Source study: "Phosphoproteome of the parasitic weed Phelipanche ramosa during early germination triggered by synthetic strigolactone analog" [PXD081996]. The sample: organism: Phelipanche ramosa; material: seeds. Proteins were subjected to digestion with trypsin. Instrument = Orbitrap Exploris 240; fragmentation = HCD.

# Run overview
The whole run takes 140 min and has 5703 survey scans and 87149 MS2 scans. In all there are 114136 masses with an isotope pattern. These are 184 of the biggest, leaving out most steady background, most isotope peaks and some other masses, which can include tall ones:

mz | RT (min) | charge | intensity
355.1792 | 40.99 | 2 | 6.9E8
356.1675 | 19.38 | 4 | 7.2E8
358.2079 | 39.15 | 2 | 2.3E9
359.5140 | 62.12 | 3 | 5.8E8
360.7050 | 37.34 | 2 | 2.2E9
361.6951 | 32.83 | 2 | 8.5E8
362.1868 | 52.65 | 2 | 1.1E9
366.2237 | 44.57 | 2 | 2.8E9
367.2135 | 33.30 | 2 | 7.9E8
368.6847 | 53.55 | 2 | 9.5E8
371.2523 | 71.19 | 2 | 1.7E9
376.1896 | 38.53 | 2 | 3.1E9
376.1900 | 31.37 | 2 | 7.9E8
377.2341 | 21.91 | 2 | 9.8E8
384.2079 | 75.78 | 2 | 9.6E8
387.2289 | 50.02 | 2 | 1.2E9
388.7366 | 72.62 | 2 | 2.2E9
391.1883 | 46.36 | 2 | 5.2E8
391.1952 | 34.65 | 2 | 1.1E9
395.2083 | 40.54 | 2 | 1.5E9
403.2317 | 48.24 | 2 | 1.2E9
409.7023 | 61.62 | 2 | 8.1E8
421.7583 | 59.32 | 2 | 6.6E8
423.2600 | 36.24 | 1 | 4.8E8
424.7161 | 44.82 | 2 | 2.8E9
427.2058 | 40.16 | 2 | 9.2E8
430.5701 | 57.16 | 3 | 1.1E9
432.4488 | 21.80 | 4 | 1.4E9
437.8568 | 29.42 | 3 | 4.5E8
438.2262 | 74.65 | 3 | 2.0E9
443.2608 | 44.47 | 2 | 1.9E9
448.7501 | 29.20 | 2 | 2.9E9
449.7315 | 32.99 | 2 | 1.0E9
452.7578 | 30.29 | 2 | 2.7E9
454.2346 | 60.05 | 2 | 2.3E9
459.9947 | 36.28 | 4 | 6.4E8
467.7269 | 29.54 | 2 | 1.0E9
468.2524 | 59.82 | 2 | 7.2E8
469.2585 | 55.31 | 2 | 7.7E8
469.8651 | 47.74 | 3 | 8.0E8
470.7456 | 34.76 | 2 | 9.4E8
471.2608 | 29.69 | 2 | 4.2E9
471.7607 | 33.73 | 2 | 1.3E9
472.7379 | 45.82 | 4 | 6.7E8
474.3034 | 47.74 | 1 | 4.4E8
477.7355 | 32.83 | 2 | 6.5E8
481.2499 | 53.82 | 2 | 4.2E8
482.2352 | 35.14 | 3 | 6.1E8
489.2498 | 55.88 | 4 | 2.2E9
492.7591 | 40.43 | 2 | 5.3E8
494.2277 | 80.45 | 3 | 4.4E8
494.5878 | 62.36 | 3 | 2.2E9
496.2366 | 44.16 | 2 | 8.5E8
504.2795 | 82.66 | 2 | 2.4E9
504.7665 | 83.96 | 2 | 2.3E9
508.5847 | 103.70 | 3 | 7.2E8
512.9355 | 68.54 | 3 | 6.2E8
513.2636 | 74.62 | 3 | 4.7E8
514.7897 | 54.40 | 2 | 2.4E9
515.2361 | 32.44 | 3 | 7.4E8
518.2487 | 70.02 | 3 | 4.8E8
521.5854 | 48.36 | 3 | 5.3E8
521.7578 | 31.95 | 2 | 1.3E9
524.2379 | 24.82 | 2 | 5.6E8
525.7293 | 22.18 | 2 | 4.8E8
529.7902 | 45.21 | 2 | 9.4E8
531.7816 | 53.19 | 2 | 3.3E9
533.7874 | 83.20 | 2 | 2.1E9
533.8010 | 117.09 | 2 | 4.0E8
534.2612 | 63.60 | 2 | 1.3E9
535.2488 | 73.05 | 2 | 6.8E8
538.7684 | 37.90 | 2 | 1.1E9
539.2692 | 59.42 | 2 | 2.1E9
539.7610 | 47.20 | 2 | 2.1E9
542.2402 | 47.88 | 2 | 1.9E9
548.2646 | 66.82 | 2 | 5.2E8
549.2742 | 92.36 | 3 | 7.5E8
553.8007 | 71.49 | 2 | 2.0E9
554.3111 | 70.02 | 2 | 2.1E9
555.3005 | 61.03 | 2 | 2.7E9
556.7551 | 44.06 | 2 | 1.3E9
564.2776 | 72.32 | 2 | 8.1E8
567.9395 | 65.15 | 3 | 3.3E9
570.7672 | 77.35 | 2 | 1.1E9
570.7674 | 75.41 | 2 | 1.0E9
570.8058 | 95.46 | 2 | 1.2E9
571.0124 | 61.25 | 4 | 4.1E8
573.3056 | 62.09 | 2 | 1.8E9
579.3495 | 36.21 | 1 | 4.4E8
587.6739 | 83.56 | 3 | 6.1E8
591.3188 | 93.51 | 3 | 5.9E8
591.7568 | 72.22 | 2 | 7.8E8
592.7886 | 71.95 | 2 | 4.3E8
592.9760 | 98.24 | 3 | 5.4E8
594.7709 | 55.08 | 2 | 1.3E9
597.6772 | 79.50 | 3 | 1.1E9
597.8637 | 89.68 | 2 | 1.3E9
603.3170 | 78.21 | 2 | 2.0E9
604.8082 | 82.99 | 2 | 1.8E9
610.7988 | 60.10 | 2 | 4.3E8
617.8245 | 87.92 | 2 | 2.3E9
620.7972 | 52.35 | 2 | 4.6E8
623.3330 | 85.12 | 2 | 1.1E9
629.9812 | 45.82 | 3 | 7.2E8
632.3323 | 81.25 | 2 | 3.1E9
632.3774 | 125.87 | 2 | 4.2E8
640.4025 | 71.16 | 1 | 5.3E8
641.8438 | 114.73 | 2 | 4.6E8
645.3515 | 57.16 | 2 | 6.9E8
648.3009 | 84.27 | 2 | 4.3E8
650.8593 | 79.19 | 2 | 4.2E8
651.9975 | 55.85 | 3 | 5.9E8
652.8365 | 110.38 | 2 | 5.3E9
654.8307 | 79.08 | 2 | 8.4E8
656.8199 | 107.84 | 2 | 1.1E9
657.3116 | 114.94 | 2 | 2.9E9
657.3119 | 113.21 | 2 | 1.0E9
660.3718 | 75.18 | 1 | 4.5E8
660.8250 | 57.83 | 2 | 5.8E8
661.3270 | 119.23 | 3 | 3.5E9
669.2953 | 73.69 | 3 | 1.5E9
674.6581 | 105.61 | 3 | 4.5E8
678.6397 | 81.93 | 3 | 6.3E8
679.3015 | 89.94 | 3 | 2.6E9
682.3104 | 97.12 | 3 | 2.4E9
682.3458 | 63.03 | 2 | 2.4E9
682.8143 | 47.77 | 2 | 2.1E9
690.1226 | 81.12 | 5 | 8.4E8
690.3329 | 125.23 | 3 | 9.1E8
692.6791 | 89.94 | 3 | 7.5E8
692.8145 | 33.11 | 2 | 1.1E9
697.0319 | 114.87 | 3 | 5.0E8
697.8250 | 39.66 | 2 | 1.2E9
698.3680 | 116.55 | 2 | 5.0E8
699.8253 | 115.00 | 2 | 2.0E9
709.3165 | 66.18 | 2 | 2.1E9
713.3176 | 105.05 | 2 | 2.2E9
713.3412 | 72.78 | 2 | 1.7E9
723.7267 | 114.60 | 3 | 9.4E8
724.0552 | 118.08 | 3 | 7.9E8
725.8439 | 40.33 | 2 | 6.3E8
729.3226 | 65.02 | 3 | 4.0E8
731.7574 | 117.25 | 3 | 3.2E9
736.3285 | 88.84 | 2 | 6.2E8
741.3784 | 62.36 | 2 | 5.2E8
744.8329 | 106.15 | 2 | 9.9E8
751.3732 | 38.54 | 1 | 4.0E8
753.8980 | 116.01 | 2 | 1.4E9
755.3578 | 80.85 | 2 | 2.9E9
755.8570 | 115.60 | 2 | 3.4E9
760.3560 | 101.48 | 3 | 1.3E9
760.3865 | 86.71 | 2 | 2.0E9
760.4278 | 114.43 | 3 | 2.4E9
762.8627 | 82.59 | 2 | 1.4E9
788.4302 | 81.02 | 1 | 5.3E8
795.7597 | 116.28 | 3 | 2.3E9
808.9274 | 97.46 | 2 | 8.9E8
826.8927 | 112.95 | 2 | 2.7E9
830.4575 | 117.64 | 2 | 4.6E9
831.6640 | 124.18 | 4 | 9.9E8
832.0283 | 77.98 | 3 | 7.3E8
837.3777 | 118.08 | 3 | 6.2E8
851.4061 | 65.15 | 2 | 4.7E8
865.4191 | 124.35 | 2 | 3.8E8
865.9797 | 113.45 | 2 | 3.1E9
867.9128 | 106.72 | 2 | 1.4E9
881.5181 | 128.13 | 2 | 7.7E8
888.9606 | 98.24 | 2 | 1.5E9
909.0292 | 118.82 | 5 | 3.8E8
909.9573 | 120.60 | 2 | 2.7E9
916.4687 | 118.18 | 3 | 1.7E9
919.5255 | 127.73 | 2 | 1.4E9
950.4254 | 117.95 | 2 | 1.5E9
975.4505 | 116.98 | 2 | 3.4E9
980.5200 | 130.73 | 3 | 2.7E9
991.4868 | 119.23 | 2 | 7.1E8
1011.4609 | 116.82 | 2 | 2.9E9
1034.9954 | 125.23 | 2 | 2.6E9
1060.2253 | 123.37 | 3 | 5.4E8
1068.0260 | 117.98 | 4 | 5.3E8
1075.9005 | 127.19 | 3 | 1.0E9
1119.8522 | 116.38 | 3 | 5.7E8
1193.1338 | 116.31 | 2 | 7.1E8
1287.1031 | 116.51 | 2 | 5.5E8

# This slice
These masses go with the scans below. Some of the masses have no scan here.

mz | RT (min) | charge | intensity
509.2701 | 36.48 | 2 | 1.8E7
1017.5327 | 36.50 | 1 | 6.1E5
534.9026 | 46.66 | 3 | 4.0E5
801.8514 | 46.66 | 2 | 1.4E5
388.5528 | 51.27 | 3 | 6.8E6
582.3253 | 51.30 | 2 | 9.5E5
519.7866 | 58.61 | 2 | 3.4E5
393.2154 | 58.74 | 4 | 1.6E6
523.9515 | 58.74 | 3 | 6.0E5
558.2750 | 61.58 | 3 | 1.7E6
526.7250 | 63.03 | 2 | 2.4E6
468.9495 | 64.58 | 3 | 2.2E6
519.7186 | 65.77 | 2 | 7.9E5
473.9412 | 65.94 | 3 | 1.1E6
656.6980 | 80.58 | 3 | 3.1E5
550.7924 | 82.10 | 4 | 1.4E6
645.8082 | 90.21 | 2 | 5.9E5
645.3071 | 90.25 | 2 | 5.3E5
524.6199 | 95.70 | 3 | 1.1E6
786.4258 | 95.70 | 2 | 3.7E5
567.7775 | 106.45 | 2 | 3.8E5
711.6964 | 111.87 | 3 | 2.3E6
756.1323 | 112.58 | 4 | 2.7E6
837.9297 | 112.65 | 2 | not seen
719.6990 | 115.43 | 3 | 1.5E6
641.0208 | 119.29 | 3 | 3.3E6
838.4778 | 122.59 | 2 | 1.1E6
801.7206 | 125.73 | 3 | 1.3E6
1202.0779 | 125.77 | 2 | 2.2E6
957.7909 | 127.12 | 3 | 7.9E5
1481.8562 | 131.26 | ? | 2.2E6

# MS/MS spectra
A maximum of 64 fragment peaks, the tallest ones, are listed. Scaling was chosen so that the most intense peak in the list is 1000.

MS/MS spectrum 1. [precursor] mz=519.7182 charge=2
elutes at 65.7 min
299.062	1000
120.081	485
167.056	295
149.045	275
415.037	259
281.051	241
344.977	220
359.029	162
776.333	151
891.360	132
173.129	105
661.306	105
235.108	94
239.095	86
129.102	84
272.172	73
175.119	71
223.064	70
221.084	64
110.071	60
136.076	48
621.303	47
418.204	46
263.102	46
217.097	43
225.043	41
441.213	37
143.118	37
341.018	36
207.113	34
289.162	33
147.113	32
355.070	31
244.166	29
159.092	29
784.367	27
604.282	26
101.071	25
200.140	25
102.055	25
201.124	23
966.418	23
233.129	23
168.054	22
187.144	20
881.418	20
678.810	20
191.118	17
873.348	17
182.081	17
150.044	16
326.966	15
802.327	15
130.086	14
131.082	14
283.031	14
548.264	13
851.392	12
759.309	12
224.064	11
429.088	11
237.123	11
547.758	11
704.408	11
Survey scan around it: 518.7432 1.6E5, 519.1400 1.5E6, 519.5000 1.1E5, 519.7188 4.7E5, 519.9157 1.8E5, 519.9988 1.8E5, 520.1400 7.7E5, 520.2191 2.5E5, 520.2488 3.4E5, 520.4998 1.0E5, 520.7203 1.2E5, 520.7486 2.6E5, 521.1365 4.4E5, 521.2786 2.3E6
Interpreted peaks:
ion	m/z
y1	175.119
y2	289.162
y3	418.204
y4	604.282
y5	661.306
y6	776.333
y7	891.360
b2	263.102
y6-NH3	759.309
y7-H2O	873.348
a2	235.108
immonium E	102.055
immonium F	120.081
immonium W	159.092
Candidate peptides:
1) FDDGWENR (confidence 99%)

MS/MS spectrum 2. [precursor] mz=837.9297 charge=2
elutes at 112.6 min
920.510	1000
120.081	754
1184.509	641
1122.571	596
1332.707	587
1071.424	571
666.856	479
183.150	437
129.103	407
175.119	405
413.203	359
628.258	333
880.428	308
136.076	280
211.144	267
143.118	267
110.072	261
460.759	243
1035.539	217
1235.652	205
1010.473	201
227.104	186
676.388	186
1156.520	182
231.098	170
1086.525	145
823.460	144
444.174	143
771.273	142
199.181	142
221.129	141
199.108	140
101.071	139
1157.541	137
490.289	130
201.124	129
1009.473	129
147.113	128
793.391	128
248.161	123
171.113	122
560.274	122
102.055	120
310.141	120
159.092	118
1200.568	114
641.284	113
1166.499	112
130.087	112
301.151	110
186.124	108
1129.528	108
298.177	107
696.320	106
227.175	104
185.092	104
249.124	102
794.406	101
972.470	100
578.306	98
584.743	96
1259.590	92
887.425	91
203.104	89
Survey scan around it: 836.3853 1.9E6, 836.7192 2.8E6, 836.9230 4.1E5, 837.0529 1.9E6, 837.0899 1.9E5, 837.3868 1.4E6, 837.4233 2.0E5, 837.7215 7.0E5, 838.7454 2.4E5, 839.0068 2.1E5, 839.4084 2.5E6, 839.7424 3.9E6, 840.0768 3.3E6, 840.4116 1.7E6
Interpreted peaks:
ion	m/z
y1	175.119
y7	887.425
y9	1129.528
y10	1200.568
b2	227.175
b9-H2O	972.470
a2	199.181
immonium Q	101.071
immonium F	120.081
immonium Y	136.076
Candidate peptides:
1) ILTFANQSDYISFR (confidence 90%)

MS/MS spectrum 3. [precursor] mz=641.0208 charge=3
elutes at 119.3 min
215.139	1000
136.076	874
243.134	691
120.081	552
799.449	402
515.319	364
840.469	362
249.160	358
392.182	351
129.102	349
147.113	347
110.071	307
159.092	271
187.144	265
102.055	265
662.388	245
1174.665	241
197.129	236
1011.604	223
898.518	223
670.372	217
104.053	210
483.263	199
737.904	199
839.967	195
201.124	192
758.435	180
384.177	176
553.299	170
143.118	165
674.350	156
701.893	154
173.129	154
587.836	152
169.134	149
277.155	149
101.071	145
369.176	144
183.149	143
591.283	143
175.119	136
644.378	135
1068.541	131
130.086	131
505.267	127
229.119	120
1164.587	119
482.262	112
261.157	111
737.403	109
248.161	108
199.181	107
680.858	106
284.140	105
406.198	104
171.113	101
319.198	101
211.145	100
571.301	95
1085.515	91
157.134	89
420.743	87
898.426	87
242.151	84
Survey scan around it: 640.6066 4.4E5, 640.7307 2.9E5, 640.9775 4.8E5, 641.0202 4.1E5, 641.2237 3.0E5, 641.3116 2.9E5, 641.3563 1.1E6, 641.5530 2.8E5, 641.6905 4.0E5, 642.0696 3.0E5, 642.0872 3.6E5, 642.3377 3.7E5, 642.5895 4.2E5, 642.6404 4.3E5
Interpreted peaks: nothing assigned
Candidate peptides: no confident match

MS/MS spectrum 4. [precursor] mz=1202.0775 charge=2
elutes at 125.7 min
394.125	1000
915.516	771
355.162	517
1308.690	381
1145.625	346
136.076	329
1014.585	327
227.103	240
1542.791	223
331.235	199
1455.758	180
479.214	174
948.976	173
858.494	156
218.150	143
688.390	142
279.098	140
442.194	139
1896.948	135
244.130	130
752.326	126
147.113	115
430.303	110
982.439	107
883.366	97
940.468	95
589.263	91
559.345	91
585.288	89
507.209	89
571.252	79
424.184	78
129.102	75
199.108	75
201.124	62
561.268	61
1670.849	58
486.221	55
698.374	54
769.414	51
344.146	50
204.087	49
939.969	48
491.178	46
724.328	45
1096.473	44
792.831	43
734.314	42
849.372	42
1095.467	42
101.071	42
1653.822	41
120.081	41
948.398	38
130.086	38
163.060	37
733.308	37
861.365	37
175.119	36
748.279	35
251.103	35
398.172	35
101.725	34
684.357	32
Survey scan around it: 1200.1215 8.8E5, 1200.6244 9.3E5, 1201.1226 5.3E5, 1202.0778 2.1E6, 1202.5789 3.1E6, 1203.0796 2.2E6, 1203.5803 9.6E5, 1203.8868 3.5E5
Interpreted peaks:
ion	m/z
y1	147.113
y2	218.150
y3	331.235
y4	430.303
y5	559.345
y6	688.390
y8	858.494
y9	915.516
y10	1014.585
y11	1145.625
y12	1308.690
y13	1455.758
y14	1542.791
y15	1670.849
y17	1896.948
y17++	948.976
b2	279.098
b3	394.125
b4	507.209
b6	733.308
b7	861.365
b8	948.398
b9	1095.467
y1-H2O	129.102
y1-NH3	130.086
y2-NH3	201.124
y15-NH3	1653.822
y17-H2O++	939.969
y17-NH3++	940.468
a2	251.103
a4	479.214
internal-PE-CO	199.108
internal-PE	227.103
internal-DDL	344.146
internal-PEQ	355.162
internal-SFY	398.172
internal-PEQS	442.194
internal-PEQSF	589.263
internal-PEQSFY	752.326
immonium Q	101.071
immonium F	120.081
immonium Y	136.076
b9 iso1	1096.473
Candidate peptides:
1) YDDLPEQSFYMVGGIEEVIAK (confidence 99%)

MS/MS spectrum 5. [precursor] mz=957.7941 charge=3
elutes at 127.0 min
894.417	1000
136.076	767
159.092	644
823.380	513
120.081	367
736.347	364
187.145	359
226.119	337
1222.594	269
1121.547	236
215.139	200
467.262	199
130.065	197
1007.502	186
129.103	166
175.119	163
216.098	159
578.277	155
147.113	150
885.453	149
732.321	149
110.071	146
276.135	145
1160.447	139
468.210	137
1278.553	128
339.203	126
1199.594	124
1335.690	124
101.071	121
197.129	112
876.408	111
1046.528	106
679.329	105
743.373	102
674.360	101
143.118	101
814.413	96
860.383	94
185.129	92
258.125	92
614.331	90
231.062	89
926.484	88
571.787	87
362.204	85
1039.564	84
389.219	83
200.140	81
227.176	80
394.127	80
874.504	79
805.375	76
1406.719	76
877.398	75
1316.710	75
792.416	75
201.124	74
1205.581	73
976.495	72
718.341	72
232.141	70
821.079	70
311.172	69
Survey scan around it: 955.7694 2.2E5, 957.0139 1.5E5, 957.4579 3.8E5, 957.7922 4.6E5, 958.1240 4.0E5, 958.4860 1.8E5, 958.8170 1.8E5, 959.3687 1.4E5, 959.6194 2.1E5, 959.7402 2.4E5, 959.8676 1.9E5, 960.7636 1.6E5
Interpreted peaks:
ion	m/z
y1	147.113
y3	362.204
y5	578.277
y6	679.329
y7	736.347
y8	823.380
y9	894.417
y10	1007.502
y11	1121.547
y12	1222.594
y13	1335.690
y14	1406.719
b2	231.062
b3	394.127
b6	732.321
b7	860.383
b11	1278.553
y1-H2O	129.103
y7-H2O	718.341
y8-H2O	805.375
y9-H2O	876.408
y9-NH3	877.398
y12-NH3	1205.581
internal-AL	185.129
internal-LT-CO	187.145
internal-LT-H2O	197.129
internal-LT	215.139
internal-TN	216.098
internal-PQ	226.119
internal-AW	258.125
internal-QF	276.135
internal-PQL	339.203
internal-LQF	389.219
internal-PQLQ	467.262
internal-PQLQF	614.331
internal-PQLQFE	743.373
immonium Q	101.071
immonium F	120.081
immonium Y	136.076
immonium W	159.092
Candidate peptides:
1) DDYPQLQFEAAWALTNIASGTSENTK selected as M+1 (confidence 99%)

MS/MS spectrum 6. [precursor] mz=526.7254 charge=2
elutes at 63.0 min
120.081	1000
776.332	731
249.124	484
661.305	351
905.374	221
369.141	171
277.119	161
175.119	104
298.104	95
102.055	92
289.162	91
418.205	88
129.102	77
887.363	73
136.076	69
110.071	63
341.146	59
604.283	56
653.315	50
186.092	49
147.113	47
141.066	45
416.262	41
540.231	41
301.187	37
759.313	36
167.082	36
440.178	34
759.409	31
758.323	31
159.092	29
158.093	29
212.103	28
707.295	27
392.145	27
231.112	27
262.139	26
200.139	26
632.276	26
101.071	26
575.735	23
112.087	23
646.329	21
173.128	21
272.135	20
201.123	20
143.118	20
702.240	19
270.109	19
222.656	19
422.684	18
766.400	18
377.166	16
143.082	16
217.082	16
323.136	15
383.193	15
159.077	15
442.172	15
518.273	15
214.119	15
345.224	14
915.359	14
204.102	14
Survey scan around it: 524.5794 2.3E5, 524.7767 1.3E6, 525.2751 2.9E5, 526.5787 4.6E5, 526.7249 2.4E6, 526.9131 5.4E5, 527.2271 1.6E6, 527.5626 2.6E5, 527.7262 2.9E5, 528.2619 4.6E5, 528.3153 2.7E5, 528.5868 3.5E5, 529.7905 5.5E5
Interpreted peaks: nothing assigned
Candidate peptides: no peptide assigned

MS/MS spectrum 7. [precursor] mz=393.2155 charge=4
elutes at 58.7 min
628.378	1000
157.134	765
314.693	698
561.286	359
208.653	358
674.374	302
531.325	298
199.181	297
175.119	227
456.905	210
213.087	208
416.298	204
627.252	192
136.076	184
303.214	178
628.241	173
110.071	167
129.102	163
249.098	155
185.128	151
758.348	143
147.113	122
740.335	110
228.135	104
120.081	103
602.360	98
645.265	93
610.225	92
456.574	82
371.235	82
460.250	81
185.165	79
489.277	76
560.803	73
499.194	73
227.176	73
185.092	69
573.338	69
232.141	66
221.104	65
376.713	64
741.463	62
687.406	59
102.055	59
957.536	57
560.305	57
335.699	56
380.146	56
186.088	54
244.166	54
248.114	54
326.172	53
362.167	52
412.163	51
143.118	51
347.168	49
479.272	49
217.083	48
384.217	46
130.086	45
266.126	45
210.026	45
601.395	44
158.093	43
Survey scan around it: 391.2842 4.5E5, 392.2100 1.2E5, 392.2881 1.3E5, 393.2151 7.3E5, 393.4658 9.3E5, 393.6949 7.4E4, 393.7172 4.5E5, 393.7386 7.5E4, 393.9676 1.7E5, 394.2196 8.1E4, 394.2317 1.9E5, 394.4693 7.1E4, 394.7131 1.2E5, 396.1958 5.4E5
Interpreted peaks:
ion	m/z
y1	175.119
y2	303.214
y3	416.298
y3++	208.653
y4	531.325
y5	628.378
y5++	314.693
y6	741.463
y6++	371.235
y8	957.536
y8++	479.272
y9++	560.803
b2	185.128
y1-NH3	158.093
a2	157.134
internal-PD-CO	185.092
internal-PD	213.087
internal-SE	217.083
internal-QH	266.126
internal-LPD	326.172
internal-YSE	380.146
immonium E	102.055
immonium H	110.071
immonium Y	136.076
Candidate peptides:
1) ALQHYSELPDIKR (confidence 99%)

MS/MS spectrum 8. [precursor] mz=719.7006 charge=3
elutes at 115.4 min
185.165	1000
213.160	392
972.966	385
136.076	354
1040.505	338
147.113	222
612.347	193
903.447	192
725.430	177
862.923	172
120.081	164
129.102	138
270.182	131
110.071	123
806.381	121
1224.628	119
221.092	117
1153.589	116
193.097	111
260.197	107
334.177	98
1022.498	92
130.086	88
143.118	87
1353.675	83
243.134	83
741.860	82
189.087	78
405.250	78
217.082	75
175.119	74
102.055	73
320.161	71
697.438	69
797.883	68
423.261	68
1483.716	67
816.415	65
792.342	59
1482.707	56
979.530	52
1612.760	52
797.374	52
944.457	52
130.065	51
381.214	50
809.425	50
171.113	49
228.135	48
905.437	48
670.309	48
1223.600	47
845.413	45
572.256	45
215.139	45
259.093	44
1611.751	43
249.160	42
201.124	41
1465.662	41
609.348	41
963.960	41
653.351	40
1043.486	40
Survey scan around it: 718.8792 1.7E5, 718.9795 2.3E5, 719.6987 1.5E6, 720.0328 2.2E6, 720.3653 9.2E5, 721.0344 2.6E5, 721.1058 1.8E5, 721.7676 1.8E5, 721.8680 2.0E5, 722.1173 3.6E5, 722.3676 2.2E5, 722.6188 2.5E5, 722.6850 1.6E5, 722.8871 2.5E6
Interpreted peaks:
ion	m/z
y1	147.113
y2	260.197
y3	423.261
y5	653.351
y6	816.415
y7	903.447
y8	1040.505
y9	1153.589
y10	1224.628
y11	1353.675
y12	1482.707
y12++	741.860
y13	1611.751
y13++	806.381
y14++	862.923
y15++	944.457
b3	270.182
y1-H2O	129.102
y1-NH3	130.086
y3-H2O	405.250
y8-H2O	1022.498
y13-H2O++	797.374
internal-VAY	334.177
immonium E	102.055
immonium H	110.071
immonium Y	136.076
y12 iso1	1483.716
y13 iso1	1612.760
Candidate peptides:
1) VVAYLEEEAIHSYTEYLK (confidence 98%)

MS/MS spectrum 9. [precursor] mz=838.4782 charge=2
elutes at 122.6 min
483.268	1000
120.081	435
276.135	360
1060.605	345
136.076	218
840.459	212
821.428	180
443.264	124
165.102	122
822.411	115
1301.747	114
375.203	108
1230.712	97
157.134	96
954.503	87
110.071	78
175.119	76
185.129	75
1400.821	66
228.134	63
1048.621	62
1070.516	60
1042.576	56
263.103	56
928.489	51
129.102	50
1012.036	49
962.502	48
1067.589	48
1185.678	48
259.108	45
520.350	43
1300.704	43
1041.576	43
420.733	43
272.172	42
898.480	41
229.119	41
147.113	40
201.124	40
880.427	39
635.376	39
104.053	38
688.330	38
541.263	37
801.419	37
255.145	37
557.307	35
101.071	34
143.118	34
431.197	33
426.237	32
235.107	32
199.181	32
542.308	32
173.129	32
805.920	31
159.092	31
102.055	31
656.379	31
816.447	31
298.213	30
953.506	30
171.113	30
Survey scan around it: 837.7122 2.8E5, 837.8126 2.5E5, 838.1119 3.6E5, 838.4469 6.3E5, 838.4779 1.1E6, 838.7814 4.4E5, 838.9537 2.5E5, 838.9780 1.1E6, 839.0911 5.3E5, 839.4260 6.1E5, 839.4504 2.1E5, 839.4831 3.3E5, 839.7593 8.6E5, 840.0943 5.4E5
Interpreted peaks:
ion	m/z
y1	147.113
y4	520.350
y5	635.376
y9	1060.605
y11	1230.712
y12	1301.747
y13	1400.821
b2	276.135
b3	375.203
b9	928.489
b10	1041.576
y1-H2O	129.102
b2-NH3	259.108
internal-VAG	228.134
internal-LPTN	426.237
internal-PTNID	541.263
internal-PTNIDF	688.330
immonium Q	101.071
immonium F	120.081
b10 iso1	1042.576
Candidate peptides:
1) FQVAGLPTNIDFIIK (confidence 99%)

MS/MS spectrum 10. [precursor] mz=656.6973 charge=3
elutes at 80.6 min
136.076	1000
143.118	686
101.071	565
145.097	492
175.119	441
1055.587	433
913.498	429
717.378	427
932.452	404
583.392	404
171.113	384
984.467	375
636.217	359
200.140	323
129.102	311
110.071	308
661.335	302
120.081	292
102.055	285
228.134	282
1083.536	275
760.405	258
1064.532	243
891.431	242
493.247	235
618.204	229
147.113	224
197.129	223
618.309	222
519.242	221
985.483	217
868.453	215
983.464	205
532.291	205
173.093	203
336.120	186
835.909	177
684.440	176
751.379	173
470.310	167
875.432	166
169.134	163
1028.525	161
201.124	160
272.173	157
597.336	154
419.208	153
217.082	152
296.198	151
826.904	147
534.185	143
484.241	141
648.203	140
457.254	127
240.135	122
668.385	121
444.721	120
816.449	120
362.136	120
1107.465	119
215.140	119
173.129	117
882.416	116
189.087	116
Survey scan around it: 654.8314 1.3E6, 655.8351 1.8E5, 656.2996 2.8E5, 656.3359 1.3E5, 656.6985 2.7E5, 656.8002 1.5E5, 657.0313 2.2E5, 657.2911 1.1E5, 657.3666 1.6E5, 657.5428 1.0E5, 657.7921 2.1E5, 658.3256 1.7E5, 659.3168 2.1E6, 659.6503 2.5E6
Interpreted peaks:
ion	m/z
y1	147.113
y5	519.242
y6	618.309
y7	717.378
y8	816.449
y9	913.498
y9++	457.254
y10	1028.525
b4	470.310
b5	583.392
b6	684.440
b10	1055.587
y1-H2O	129.102
immonium Q	101.071
immonium E	102.055
Candidate peptides:
1) RITVITQGADPVVVAEDGK (confidence 99%)

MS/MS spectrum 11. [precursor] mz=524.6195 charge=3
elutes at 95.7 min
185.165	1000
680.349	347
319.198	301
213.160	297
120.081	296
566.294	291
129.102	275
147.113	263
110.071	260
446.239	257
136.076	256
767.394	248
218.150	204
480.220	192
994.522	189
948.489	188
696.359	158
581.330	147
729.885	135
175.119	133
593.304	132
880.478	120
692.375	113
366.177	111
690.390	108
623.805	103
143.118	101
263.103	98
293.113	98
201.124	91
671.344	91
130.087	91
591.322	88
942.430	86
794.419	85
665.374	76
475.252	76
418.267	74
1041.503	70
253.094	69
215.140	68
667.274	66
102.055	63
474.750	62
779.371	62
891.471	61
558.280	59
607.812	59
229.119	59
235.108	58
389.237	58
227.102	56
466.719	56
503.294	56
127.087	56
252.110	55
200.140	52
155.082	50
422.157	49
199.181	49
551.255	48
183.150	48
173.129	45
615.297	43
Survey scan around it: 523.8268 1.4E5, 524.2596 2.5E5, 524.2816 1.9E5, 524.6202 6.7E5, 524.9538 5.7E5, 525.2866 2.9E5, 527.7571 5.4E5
Interpreted peaks:
ion	m/z
y1	147.113
y2	218.150
y3	319.198
y4	418.267
y5	581.330
y6	696.359
y7	767.394
y8	880.478
y9	994.522
y10++	566.294
y11++	623.805
y12++	680.349
y13++	729.885
b2	213.160
b6	692.375
y1-H2O	129.102
y1-NH3	130.087
y2-H2O	200.140
y2-NH3	201.124
y11-NH3++	615.297
y12-H2O++	671.344
a2	185.165
internal-LD	229.119
internal-HN	252.110
internal-DH	253.094
internal-LDH	366.177
internal-LDHN	480.220
immonium H	110.071
immonium Y	136.076
Candidate peptides:
1) LVLDHNIADYVTAK (confidence 99%)

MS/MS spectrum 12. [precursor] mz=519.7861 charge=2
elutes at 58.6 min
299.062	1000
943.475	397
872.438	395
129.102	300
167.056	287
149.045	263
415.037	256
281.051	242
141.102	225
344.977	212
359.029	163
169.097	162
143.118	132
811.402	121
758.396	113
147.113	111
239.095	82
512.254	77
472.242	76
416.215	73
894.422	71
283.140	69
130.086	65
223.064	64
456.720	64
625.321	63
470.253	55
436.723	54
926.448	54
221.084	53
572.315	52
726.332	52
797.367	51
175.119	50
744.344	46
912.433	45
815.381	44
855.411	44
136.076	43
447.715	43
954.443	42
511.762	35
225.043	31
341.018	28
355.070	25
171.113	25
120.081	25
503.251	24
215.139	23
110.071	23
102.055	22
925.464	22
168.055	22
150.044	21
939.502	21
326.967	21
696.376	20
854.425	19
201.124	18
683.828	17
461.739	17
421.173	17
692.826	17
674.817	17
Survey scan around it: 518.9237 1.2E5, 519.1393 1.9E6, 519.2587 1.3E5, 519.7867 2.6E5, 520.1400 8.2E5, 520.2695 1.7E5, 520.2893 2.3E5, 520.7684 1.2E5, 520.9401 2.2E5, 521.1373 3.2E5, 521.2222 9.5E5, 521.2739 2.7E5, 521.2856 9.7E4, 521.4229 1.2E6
Interpreted peaks:
ion	m/z
y1	147.113
y6	696.376
y7	811.402
y8	939.502
y8++	470.253
y1-H2O	129.102
y1-NH3	130.086
y8-NH3++	461.739
immonium F	120.081
Candidate peptides:
1) VKDSFAMLK (confidence 90%)

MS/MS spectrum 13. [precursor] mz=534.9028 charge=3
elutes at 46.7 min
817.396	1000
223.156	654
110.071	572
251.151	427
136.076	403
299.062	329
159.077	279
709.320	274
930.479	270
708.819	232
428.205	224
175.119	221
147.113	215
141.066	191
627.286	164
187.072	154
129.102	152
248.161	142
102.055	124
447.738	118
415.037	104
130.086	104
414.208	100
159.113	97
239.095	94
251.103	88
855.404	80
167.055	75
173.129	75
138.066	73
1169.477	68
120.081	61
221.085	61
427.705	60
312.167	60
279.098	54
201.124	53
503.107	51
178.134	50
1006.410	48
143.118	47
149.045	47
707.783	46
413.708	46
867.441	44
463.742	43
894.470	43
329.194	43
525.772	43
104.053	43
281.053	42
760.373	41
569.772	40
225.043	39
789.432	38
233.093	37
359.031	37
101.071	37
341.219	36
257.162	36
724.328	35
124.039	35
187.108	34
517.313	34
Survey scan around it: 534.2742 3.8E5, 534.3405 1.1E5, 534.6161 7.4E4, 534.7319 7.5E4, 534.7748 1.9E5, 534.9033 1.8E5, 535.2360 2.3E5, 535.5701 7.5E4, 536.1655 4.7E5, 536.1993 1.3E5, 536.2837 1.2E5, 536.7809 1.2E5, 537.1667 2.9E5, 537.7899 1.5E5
Interpreted peaks:
ion	m/z
y1	147.113
y2	248.161
y7	894.470
y7++	447.738
y9++	569.772
y10++	627.286
y11++	708.819
b2	187.072
y1-H2O	129.102
y1-NH3	130.086
a2	159.077
immonium E	102.055
immonium Y	136.076
y11++ iso1	709.320
Candidate peptides:
1) GEYDEDTRYPETK (confidence 99%)

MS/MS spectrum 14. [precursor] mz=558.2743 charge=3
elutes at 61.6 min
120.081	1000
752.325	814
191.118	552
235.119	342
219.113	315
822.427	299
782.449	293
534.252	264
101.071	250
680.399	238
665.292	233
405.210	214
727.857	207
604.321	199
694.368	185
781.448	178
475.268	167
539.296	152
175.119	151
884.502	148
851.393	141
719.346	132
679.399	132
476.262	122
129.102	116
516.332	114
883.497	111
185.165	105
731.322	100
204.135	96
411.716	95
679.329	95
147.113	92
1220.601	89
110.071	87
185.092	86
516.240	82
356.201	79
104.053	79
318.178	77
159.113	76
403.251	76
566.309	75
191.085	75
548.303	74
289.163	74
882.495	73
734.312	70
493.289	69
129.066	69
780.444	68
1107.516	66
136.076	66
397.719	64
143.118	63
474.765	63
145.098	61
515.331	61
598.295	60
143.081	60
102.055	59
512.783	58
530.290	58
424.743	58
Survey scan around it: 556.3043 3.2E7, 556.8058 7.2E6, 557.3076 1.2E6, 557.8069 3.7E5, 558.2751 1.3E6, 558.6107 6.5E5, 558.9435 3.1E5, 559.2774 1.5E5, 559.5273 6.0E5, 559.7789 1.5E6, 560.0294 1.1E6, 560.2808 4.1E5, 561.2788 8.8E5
Interpreted peaks:
ion	m/z
y1	147.113
y2	204.135
y3	318.178
y4	405.210
y5	534.252
y6	665.292
y7	752.325
y8	851.393
y10	1107.516
y11	1220.601
y12++	679.329
y13++	727.857
b2	219.113
b5	566.309
b6	694.368
b7	822.427
b7++	411.716
y1-H2O	129.102
y5-H2O	516.240
y7-H2O	734.312
y13-NH3++	719.346
b5-H2O	548.303
a2	191.118
internal-PH	235.119
internal-PHIQ	476.262
internal-PHIQQ	604.321
immonium Q	101.071
immonium E	102.055
immonium M	104.053
immonium H	110.071
immonium F	120.081
Candidate peptides:
1) FAPHIQQVSMESNGK (confidence 99%)

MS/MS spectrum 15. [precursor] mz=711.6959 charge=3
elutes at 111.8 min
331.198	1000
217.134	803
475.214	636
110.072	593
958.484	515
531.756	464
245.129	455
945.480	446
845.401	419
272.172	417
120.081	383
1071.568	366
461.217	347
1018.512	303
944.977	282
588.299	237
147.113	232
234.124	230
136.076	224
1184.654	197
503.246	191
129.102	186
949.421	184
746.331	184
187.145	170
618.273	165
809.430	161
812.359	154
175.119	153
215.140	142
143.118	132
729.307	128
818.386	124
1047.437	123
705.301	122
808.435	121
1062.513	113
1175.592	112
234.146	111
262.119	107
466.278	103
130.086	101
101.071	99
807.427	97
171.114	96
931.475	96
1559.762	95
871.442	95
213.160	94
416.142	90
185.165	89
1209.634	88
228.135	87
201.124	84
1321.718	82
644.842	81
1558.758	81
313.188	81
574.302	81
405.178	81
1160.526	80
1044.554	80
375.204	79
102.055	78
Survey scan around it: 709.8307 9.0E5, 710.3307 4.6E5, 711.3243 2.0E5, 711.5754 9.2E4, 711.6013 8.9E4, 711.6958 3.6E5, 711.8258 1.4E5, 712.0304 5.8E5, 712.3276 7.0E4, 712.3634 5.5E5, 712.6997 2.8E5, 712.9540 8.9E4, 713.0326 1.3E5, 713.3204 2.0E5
Interpreted peaks:
ion	m/z
y1	147.113
y2	234.146
y3	331.198
y5	503.246
y6	618.273
y7	746.331
y8	845.401
y9	958.484
y10	1071.568
y11	1184.654
y12	1321.718
y15++	871.442
y16++	944.977
y17++	1018.512
b2	245.129
b6	812.359
b7	949.421
b7++	475.214
b8	1062.513
b8++	531.756
b9	1175.592
b9++	588.299
b10++	644.842
y1-H2O	129.102
y1-NH3	130.086
y3-H2O	313.188
y7-NH3	729.307
a2	217.134
internal-IV-CO	185.165
internal-IV	213.160
internal-VQ	228.135
internal-FEQ	405.178
internal-QDGD	416.142
immonium Q	101.071
immonium E	102.055
immonium H	110.072
immonium F	120.081
immonium Y	136.076
y16++ iso1	945.480
Candidate peptides:
1) PFFEQYHLIIVQDGDPSK (confidence 99%)

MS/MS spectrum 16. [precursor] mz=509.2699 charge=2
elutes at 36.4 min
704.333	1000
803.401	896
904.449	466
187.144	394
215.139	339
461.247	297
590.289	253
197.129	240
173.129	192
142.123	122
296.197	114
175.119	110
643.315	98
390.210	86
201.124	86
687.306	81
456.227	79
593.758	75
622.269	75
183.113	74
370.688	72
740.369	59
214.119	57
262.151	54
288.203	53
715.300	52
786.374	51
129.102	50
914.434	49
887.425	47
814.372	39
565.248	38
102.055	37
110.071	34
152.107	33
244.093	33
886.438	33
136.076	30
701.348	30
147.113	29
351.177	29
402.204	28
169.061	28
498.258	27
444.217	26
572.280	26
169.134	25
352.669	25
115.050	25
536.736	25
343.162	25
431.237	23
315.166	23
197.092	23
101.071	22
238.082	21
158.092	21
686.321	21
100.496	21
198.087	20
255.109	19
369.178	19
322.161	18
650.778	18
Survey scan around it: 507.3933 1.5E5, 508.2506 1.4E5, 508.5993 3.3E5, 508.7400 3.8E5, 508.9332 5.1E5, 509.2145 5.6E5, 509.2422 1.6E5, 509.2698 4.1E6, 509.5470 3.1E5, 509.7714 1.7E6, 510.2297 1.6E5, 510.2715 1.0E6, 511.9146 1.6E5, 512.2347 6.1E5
Interpreted peaks:
ion	m/z
y1	175.119
y2	262.151
y3	390.210
y4	461.247
y5	590.289
y6	704.333
y6++	352.669
y7	803.401
y7++	402.204
y8	904.449
b2	215.139
y1-NH3	158.092
y4-NH3	444.217
y5-H2O	572.280
y6-H2O	686.321
y6-NH3	687.306
y7-NH3	786.374
y8-H2O	886.438
y8-NH3	887.425
b2-H2O	197.129
b3-H2O	296.197
a2	187.144
internal-TV-CO	173.129
internal-TV-H2O	183.113
internal-TV	201.124
internal-VN	214.119
internal-NE	244.093
internal-TVN	315.166
internal-VNE	343.162
immonium Q	101.071
immonium E	102.055
Candidate peptides:
1) ITVNEAQSR (confidence 99%)

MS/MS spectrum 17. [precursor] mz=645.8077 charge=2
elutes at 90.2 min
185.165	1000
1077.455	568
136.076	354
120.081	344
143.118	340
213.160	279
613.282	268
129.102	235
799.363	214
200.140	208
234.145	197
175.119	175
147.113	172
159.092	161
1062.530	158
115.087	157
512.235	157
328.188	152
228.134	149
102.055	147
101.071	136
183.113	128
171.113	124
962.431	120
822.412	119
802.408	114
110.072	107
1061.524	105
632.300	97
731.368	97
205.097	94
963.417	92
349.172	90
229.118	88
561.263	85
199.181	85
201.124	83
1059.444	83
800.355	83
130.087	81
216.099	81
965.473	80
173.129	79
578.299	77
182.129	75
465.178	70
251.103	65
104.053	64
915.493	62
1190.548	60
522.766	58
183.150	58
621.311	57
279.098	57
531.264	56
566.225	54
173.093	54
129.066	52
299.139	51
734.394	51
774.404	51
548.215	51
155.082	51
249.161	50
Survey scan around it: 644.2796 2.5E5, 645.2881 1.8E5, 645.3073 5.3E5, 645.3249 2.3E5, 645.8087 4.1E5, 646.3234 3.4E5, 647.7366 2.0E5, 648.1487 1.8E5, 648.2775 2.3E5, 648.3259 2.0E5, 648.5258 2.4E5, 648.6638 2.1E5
Interpreted peaks:
ion	m/z
y1	147.113
y2	234.145
y3	349.172
y4	512.235
y5	613.282
y6	799.363
y7	962.431
y8	1077.455
y9	1190.548
b2	213.160
b3	328.188
y1-H2O	129.102
y1-NH3	130.087
y8-H2O	1059.444
a2	185.165
internal-ID-CO	201.124
internal-ID	229.118
internal-DY-CO	251.103
internal-DY	279.098
internal-DYW	465.178
internal-DYWT	566.225
immonium Y	136.076
immonium W	159.092
Candidate peptides:
1) VIDYWTYDSK selected as M+1 (confidence 99%)

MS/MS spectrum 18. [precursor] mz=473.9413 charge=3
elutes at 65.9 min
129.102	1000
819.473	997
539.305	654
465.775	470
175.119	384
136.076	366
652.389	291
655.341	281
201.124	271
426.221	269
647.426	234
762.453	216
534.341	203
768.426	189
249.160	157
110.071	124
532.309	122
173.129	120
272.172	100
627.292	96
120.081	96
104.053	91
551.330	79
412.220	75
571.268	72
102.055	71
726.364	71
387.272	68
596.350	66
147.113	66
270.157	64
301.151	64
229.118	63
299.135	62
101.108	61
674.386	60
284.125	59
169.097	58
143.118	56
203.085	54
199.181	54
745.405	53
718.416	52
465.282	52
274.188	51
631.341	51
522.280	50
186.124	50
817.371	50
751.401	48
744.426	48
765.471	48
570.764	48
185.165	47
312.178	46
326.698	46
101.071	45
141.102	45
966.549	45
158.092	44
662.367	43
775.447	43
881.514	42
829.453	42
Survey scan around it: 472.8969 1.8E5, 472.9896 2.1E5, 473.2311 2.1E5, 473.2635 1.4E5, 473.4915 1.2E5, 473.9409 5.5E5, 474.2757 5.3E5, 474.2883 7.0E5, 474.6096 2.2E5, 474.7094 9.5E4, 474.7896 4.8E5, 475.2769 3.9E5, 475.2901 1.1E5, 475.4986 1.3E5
Interpreted peaks:
ion	m/z
y1	175.119
y2	312.178
y3	426.221
y4	539.305
y4++	270.157
y5	652.389
y5++	326.698
y6	765.471
y8	966.549
y9++	532.309
y10++	596.350
b2	229.118
b6	655.341
b7	768.426
b8	881.514
y1-NH3	158.092
y4-NH3	522.280
b7-NH3	751.401
a2	201.124
internal-PSN	299.135
internal-PSNL	412.220
immonium K	101.108
immonium H	110.071
Candidate peptides:
1) DLKPSNLLINHR (confidence 99%)
Apparently also in the isolation window: KGDLFLVR, charge 2, m/z 474.29; its peaks: b2 186.124, y2 274.188, b3 301.151, y3 387.272, y4 534.341, y5 647.426, b6 674.386, y6 762.453, y7 819.473

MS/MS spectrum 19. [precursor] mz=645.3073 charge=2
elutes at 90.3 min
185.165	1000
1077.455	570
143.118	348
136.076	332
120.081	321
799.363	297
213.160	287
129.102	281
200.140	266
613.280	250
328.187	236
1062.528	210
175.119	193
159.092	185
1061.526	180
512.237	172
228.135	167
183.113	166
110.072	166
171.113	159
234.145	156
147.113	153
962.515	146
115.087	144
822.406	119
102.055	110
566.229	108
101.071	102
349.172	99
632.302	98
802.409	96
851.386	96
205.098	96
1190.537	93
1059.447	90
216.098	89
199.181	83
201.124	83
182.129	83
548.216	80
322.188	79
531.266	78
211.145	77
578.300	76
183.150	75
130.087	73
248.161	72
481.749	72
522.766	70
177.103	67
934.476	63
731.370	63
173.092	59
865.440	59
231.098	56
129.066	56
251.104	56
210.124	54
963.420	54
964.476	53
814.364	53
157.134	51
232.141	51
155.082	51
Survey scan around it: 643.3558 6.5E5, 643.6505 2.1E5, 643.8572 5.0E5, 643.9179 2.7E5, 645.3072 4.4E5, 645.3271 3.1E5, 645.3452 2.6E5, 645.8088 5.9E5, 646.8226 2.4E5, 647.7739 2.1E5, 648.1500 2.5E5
Interpreted peaks:
ion	m/z
y1	147.113
y2	234.145
y3	349.172
y4	512.237
y5	613.280
y6	799.363
y8	1077.455
y9	1190.537
b2	213.160
b3	328.187
y1-H2O	129.102
y1-NH3	130.087
y8-H2O	1059.447
a2	185.165
internal-DYWT	566.229
immonium Y	136.076
immonium W	159.092
Candidate peptides:
1) VIDYWTYDSK (confidence 99%)

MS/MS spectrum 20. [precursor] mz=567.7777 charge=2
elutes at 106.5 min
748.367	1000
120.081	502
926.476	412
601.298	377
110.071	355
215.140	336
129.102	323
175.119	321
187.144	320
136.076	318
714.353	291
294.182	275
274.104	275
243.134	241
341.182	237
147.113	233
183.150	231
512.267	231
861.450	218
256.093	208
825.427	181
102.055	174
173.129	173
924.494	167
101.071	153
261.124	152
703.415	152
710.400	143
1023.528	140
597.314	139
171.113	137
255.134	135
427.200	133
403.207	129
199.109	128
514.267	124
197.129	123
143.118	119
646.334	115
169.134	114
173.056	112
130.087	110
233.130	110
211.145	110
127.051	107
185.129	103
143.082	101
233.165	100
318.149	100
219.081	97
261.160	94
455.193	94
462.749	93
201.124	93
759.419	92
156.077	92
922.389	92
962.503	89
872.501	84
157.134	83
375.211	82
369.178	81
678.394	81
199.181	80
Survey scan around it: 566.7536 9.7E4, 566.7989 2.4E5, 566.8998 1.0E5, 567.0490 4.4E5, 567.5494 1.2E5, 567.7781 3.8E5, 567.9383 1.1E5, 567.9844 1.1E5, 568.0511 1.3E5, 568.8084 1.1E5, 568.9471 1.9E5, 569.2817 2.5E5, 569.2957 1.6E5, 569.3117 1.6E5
Interpreted peaks:
ion	m/z
y1	147.113
y2	294.182
y4	514.267
y5	601.298
y6	748.367
y7	861.450
y8	962.503
b2	173.056
b3	274.104
y1-H2O	129.102
y1-NH3	130.087
b3-H2O	256.093
b4-H2O	369.178
internal-FSGY	455.193
immonium F	120.081
immonium Y	136.076
Candidate peptides:
1) GDTLFSGYFK (confidence 99%)

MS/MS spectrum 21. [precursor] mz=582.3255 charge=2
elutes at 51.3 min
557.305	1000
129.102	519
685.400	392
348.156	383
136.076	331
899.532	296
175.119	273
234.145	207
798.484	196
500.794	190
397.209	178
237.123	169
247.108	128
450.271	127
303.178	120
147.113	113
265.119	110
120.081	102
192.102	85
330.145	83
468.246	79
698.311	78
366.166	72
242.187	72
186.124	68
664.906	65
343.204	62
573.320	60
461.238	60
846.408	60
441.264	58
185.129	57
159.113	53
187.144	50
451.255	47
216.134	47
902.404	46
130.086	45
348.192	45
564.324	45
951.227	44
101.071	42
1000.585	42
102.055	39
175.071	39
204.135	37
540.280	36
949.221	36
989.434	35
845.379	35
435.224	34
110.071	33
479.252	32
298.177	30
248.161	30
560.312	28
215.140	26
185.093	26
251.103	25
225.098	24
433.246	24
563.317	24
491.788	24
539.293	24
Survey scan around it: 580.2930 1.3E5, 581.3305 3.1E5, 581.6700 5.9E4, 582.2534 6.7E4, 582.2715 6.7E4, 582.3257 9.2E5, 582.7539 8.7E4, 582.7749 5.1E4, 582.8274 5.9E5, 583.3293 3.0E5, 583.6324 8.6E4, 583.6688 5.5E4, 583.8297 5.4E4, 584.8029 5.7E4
Interpreted peaks:
ion	m/z
y1	175.119
y5	557.305
y6	685.400
y6++	343.204
y7	798.484
y8	899.532
y8++	450.271
y9	1000.585
y9++	500.794
b2	265.119
b3	366.166
b4	479.252
y3-NH3	330.145
y5-H2O	539.293
y5-NH3	540.280
y8-H2O++	441.264
y9-H2O++	491.788
b2-H2O	247.108
b3-H2O	348.156
b4-H2O	461.238
a2	237.123
a4	451.255
precursor-H2O++	573.320
internal-TL-CO	187.144
internal-TL	215.140
internal-LK	242.187
immonium Y	136.076
Candidate peptides:
1) YTTLKPLGDR (confidence 99%)

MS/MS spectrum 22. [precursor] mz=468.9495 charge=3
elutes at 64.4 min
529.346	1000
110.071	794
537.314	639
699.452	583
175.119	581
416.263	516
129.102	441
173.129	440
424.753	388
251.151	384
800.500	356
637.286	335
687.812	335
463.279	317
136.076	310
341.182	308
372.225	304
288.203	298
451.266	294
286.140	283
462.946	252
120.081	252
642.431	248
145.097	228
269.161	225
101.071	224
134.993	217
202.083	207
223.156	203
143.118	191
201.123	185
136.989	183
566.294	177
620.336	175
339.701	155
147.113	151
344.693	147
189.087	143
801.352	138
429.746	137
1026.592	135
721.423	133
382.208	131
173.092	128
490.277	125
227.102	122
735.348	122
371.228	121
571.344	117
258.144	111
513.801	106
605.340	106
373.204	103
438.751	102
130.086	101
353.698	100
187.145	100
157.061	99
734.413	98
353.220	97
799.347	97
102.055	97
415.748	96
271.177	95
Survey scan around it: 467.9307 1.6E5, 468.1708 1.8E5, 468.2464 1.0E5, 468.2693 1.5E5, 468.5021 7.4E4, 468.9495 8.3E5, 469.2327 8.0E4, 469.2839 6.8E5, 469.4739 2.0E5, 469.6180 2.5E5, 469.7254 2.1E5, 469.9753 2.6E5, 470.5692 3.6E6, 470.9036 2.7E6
Interpreted peaks:
ion	m/z
y1	175.119
y2	288.203
y3	416.263
y4	529.346
y5	642.431
y6	699.452
y7	800.500
y9	1026.592
y9++	513.801
b2	251.151
b5	605.340
b6++	353.698
b7++	382.208
b8++	438.751
y2-NH3	271.177
b6-H2O++	344.693
b7-H2O++	373.204
b8-H2O++	429.746
a2	223.156
precursor-H2O+++	462.946
internal-PE	227.102
immonium Q	101.071
immonium E	102.055
immonium H	110.071
precursor-H2O+++ iso1	463.279
Candidate peptides:
1) HLKPETGLLQLR (confidence 50%)
2) HLKPETGLLQIR (confidence 50%)
These differ only by I and L, which have the same mass.

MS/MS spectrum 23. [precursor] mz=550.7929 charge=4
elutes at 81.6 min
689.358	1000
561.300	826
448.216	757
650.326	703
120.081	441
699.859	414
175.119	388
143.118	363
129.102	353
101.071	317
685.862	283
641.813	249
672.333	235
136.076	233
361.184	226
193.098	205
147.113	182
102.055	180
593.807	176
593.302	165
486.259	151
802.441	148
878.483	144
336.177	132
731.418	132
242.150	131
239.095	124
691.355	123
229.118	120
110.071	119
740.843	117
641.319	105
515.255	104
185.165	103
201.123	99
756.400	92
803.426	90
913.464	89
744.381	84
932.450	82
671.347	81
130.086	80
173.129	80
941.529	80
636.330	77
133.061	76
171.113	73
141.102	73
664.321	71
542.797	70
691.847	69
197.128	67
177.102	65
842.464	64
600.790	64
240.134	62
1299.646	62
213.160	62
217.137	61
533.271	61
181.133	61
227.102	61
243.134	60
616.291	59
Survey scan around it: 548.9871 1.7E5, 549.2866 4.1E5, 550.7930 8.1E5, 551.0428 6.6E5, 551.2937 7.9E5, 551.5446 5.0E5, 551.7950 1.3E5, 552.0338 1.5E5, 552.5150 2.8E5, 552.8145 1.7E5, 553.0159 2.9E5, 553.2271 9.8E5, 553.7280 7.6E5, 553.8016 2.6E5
Interpreted peaks:
ion	m/z
y1	175.119
y3	361.184
y4	448.216
y5	561.300
y6	689.358
y7	802.441
b4	486.259
b10++	593.302
b11	1299.646
b11++	650.326
b12++	699.859
b13++	756.400
y6-H2O	671.347
y6-NH3	672.333
y6-H2O++	336.177
b11-H2O++	641.319
b11-NH3++	641.813
a1	102.055
internal-IS-CO	173.129
internal-VL-CO	185.165
internal-IS	201.123
internal-VL	213.160
internal-EV	229.118
internal-LQ	242.150
immonium Q	101.071
b10++ iso1	593.807
Candidate peptides:
1) EEVKVEVEDKNVLQISGER (confidence 98%)

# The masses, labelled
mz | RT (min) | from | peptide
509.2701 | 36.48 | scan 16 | ITVNEAQSR
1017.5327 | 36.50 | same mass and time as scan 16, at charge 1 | ITVNEAQSR
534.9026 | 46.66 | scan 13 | GEYDEDTRYPETK
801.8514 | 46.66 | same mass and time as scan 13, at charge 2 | GEYDEDTRYPETK
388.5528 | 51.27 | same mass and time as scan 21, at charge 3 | YTTLKPLGDR
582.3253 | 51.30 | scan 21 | YTTLKPLGDR
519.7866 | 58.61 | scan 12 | VKDSFAMLK
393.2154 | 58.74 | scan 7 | ALQHYSELPDIKR
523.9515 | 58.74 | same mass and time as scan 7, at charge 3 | ALQHYSELPDIKR
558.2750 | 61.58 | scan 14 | FAPHIQQVSMESNGK
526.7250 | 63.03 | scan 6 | unknown
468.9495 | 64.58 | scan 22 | HLKPETGLLQLR (I or L uncertain)
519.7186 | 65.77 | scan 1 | FDDGWENR
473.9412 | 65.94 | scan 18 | DLKPSNLLINHR
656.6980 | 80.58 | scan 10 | RITVITQGADPVVVAEDGK
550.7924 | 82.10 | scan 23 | EEVKVEVEDKNVLQISGER
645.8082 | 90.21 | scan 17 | VIDYWTYDSK selected as M+1
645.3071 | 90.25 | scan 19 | VIDYWTYDSK
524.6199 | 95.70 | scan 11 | LVLDHNIADYVTAK
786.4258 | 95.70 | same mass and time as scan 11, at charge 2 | LVLDHNIADYVTAK
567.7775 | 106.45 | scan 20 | GDTLFSGYFK
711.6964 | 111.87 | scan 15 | PFFEQYHLIIVQDGDPSK
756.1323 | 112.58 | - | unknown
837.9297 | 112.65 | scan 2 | ILTFANQSDYISFR
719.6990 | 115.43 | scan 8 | VVAYLEEEAIHSYTEYLK
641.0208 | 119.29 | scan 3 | unknown
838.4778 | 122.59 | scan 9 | FQVAGLPTNIDFIIK
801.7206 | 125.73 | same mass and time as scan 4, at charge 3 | YDDLPEQSFYMVGGIEEVIAK
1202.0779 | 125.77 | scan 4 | YDDLPEQSFYMVGGIEEVIAK
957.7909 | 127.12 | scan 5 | DDYPQLQFEAAWALTNIASGTSENTK selected as M+1
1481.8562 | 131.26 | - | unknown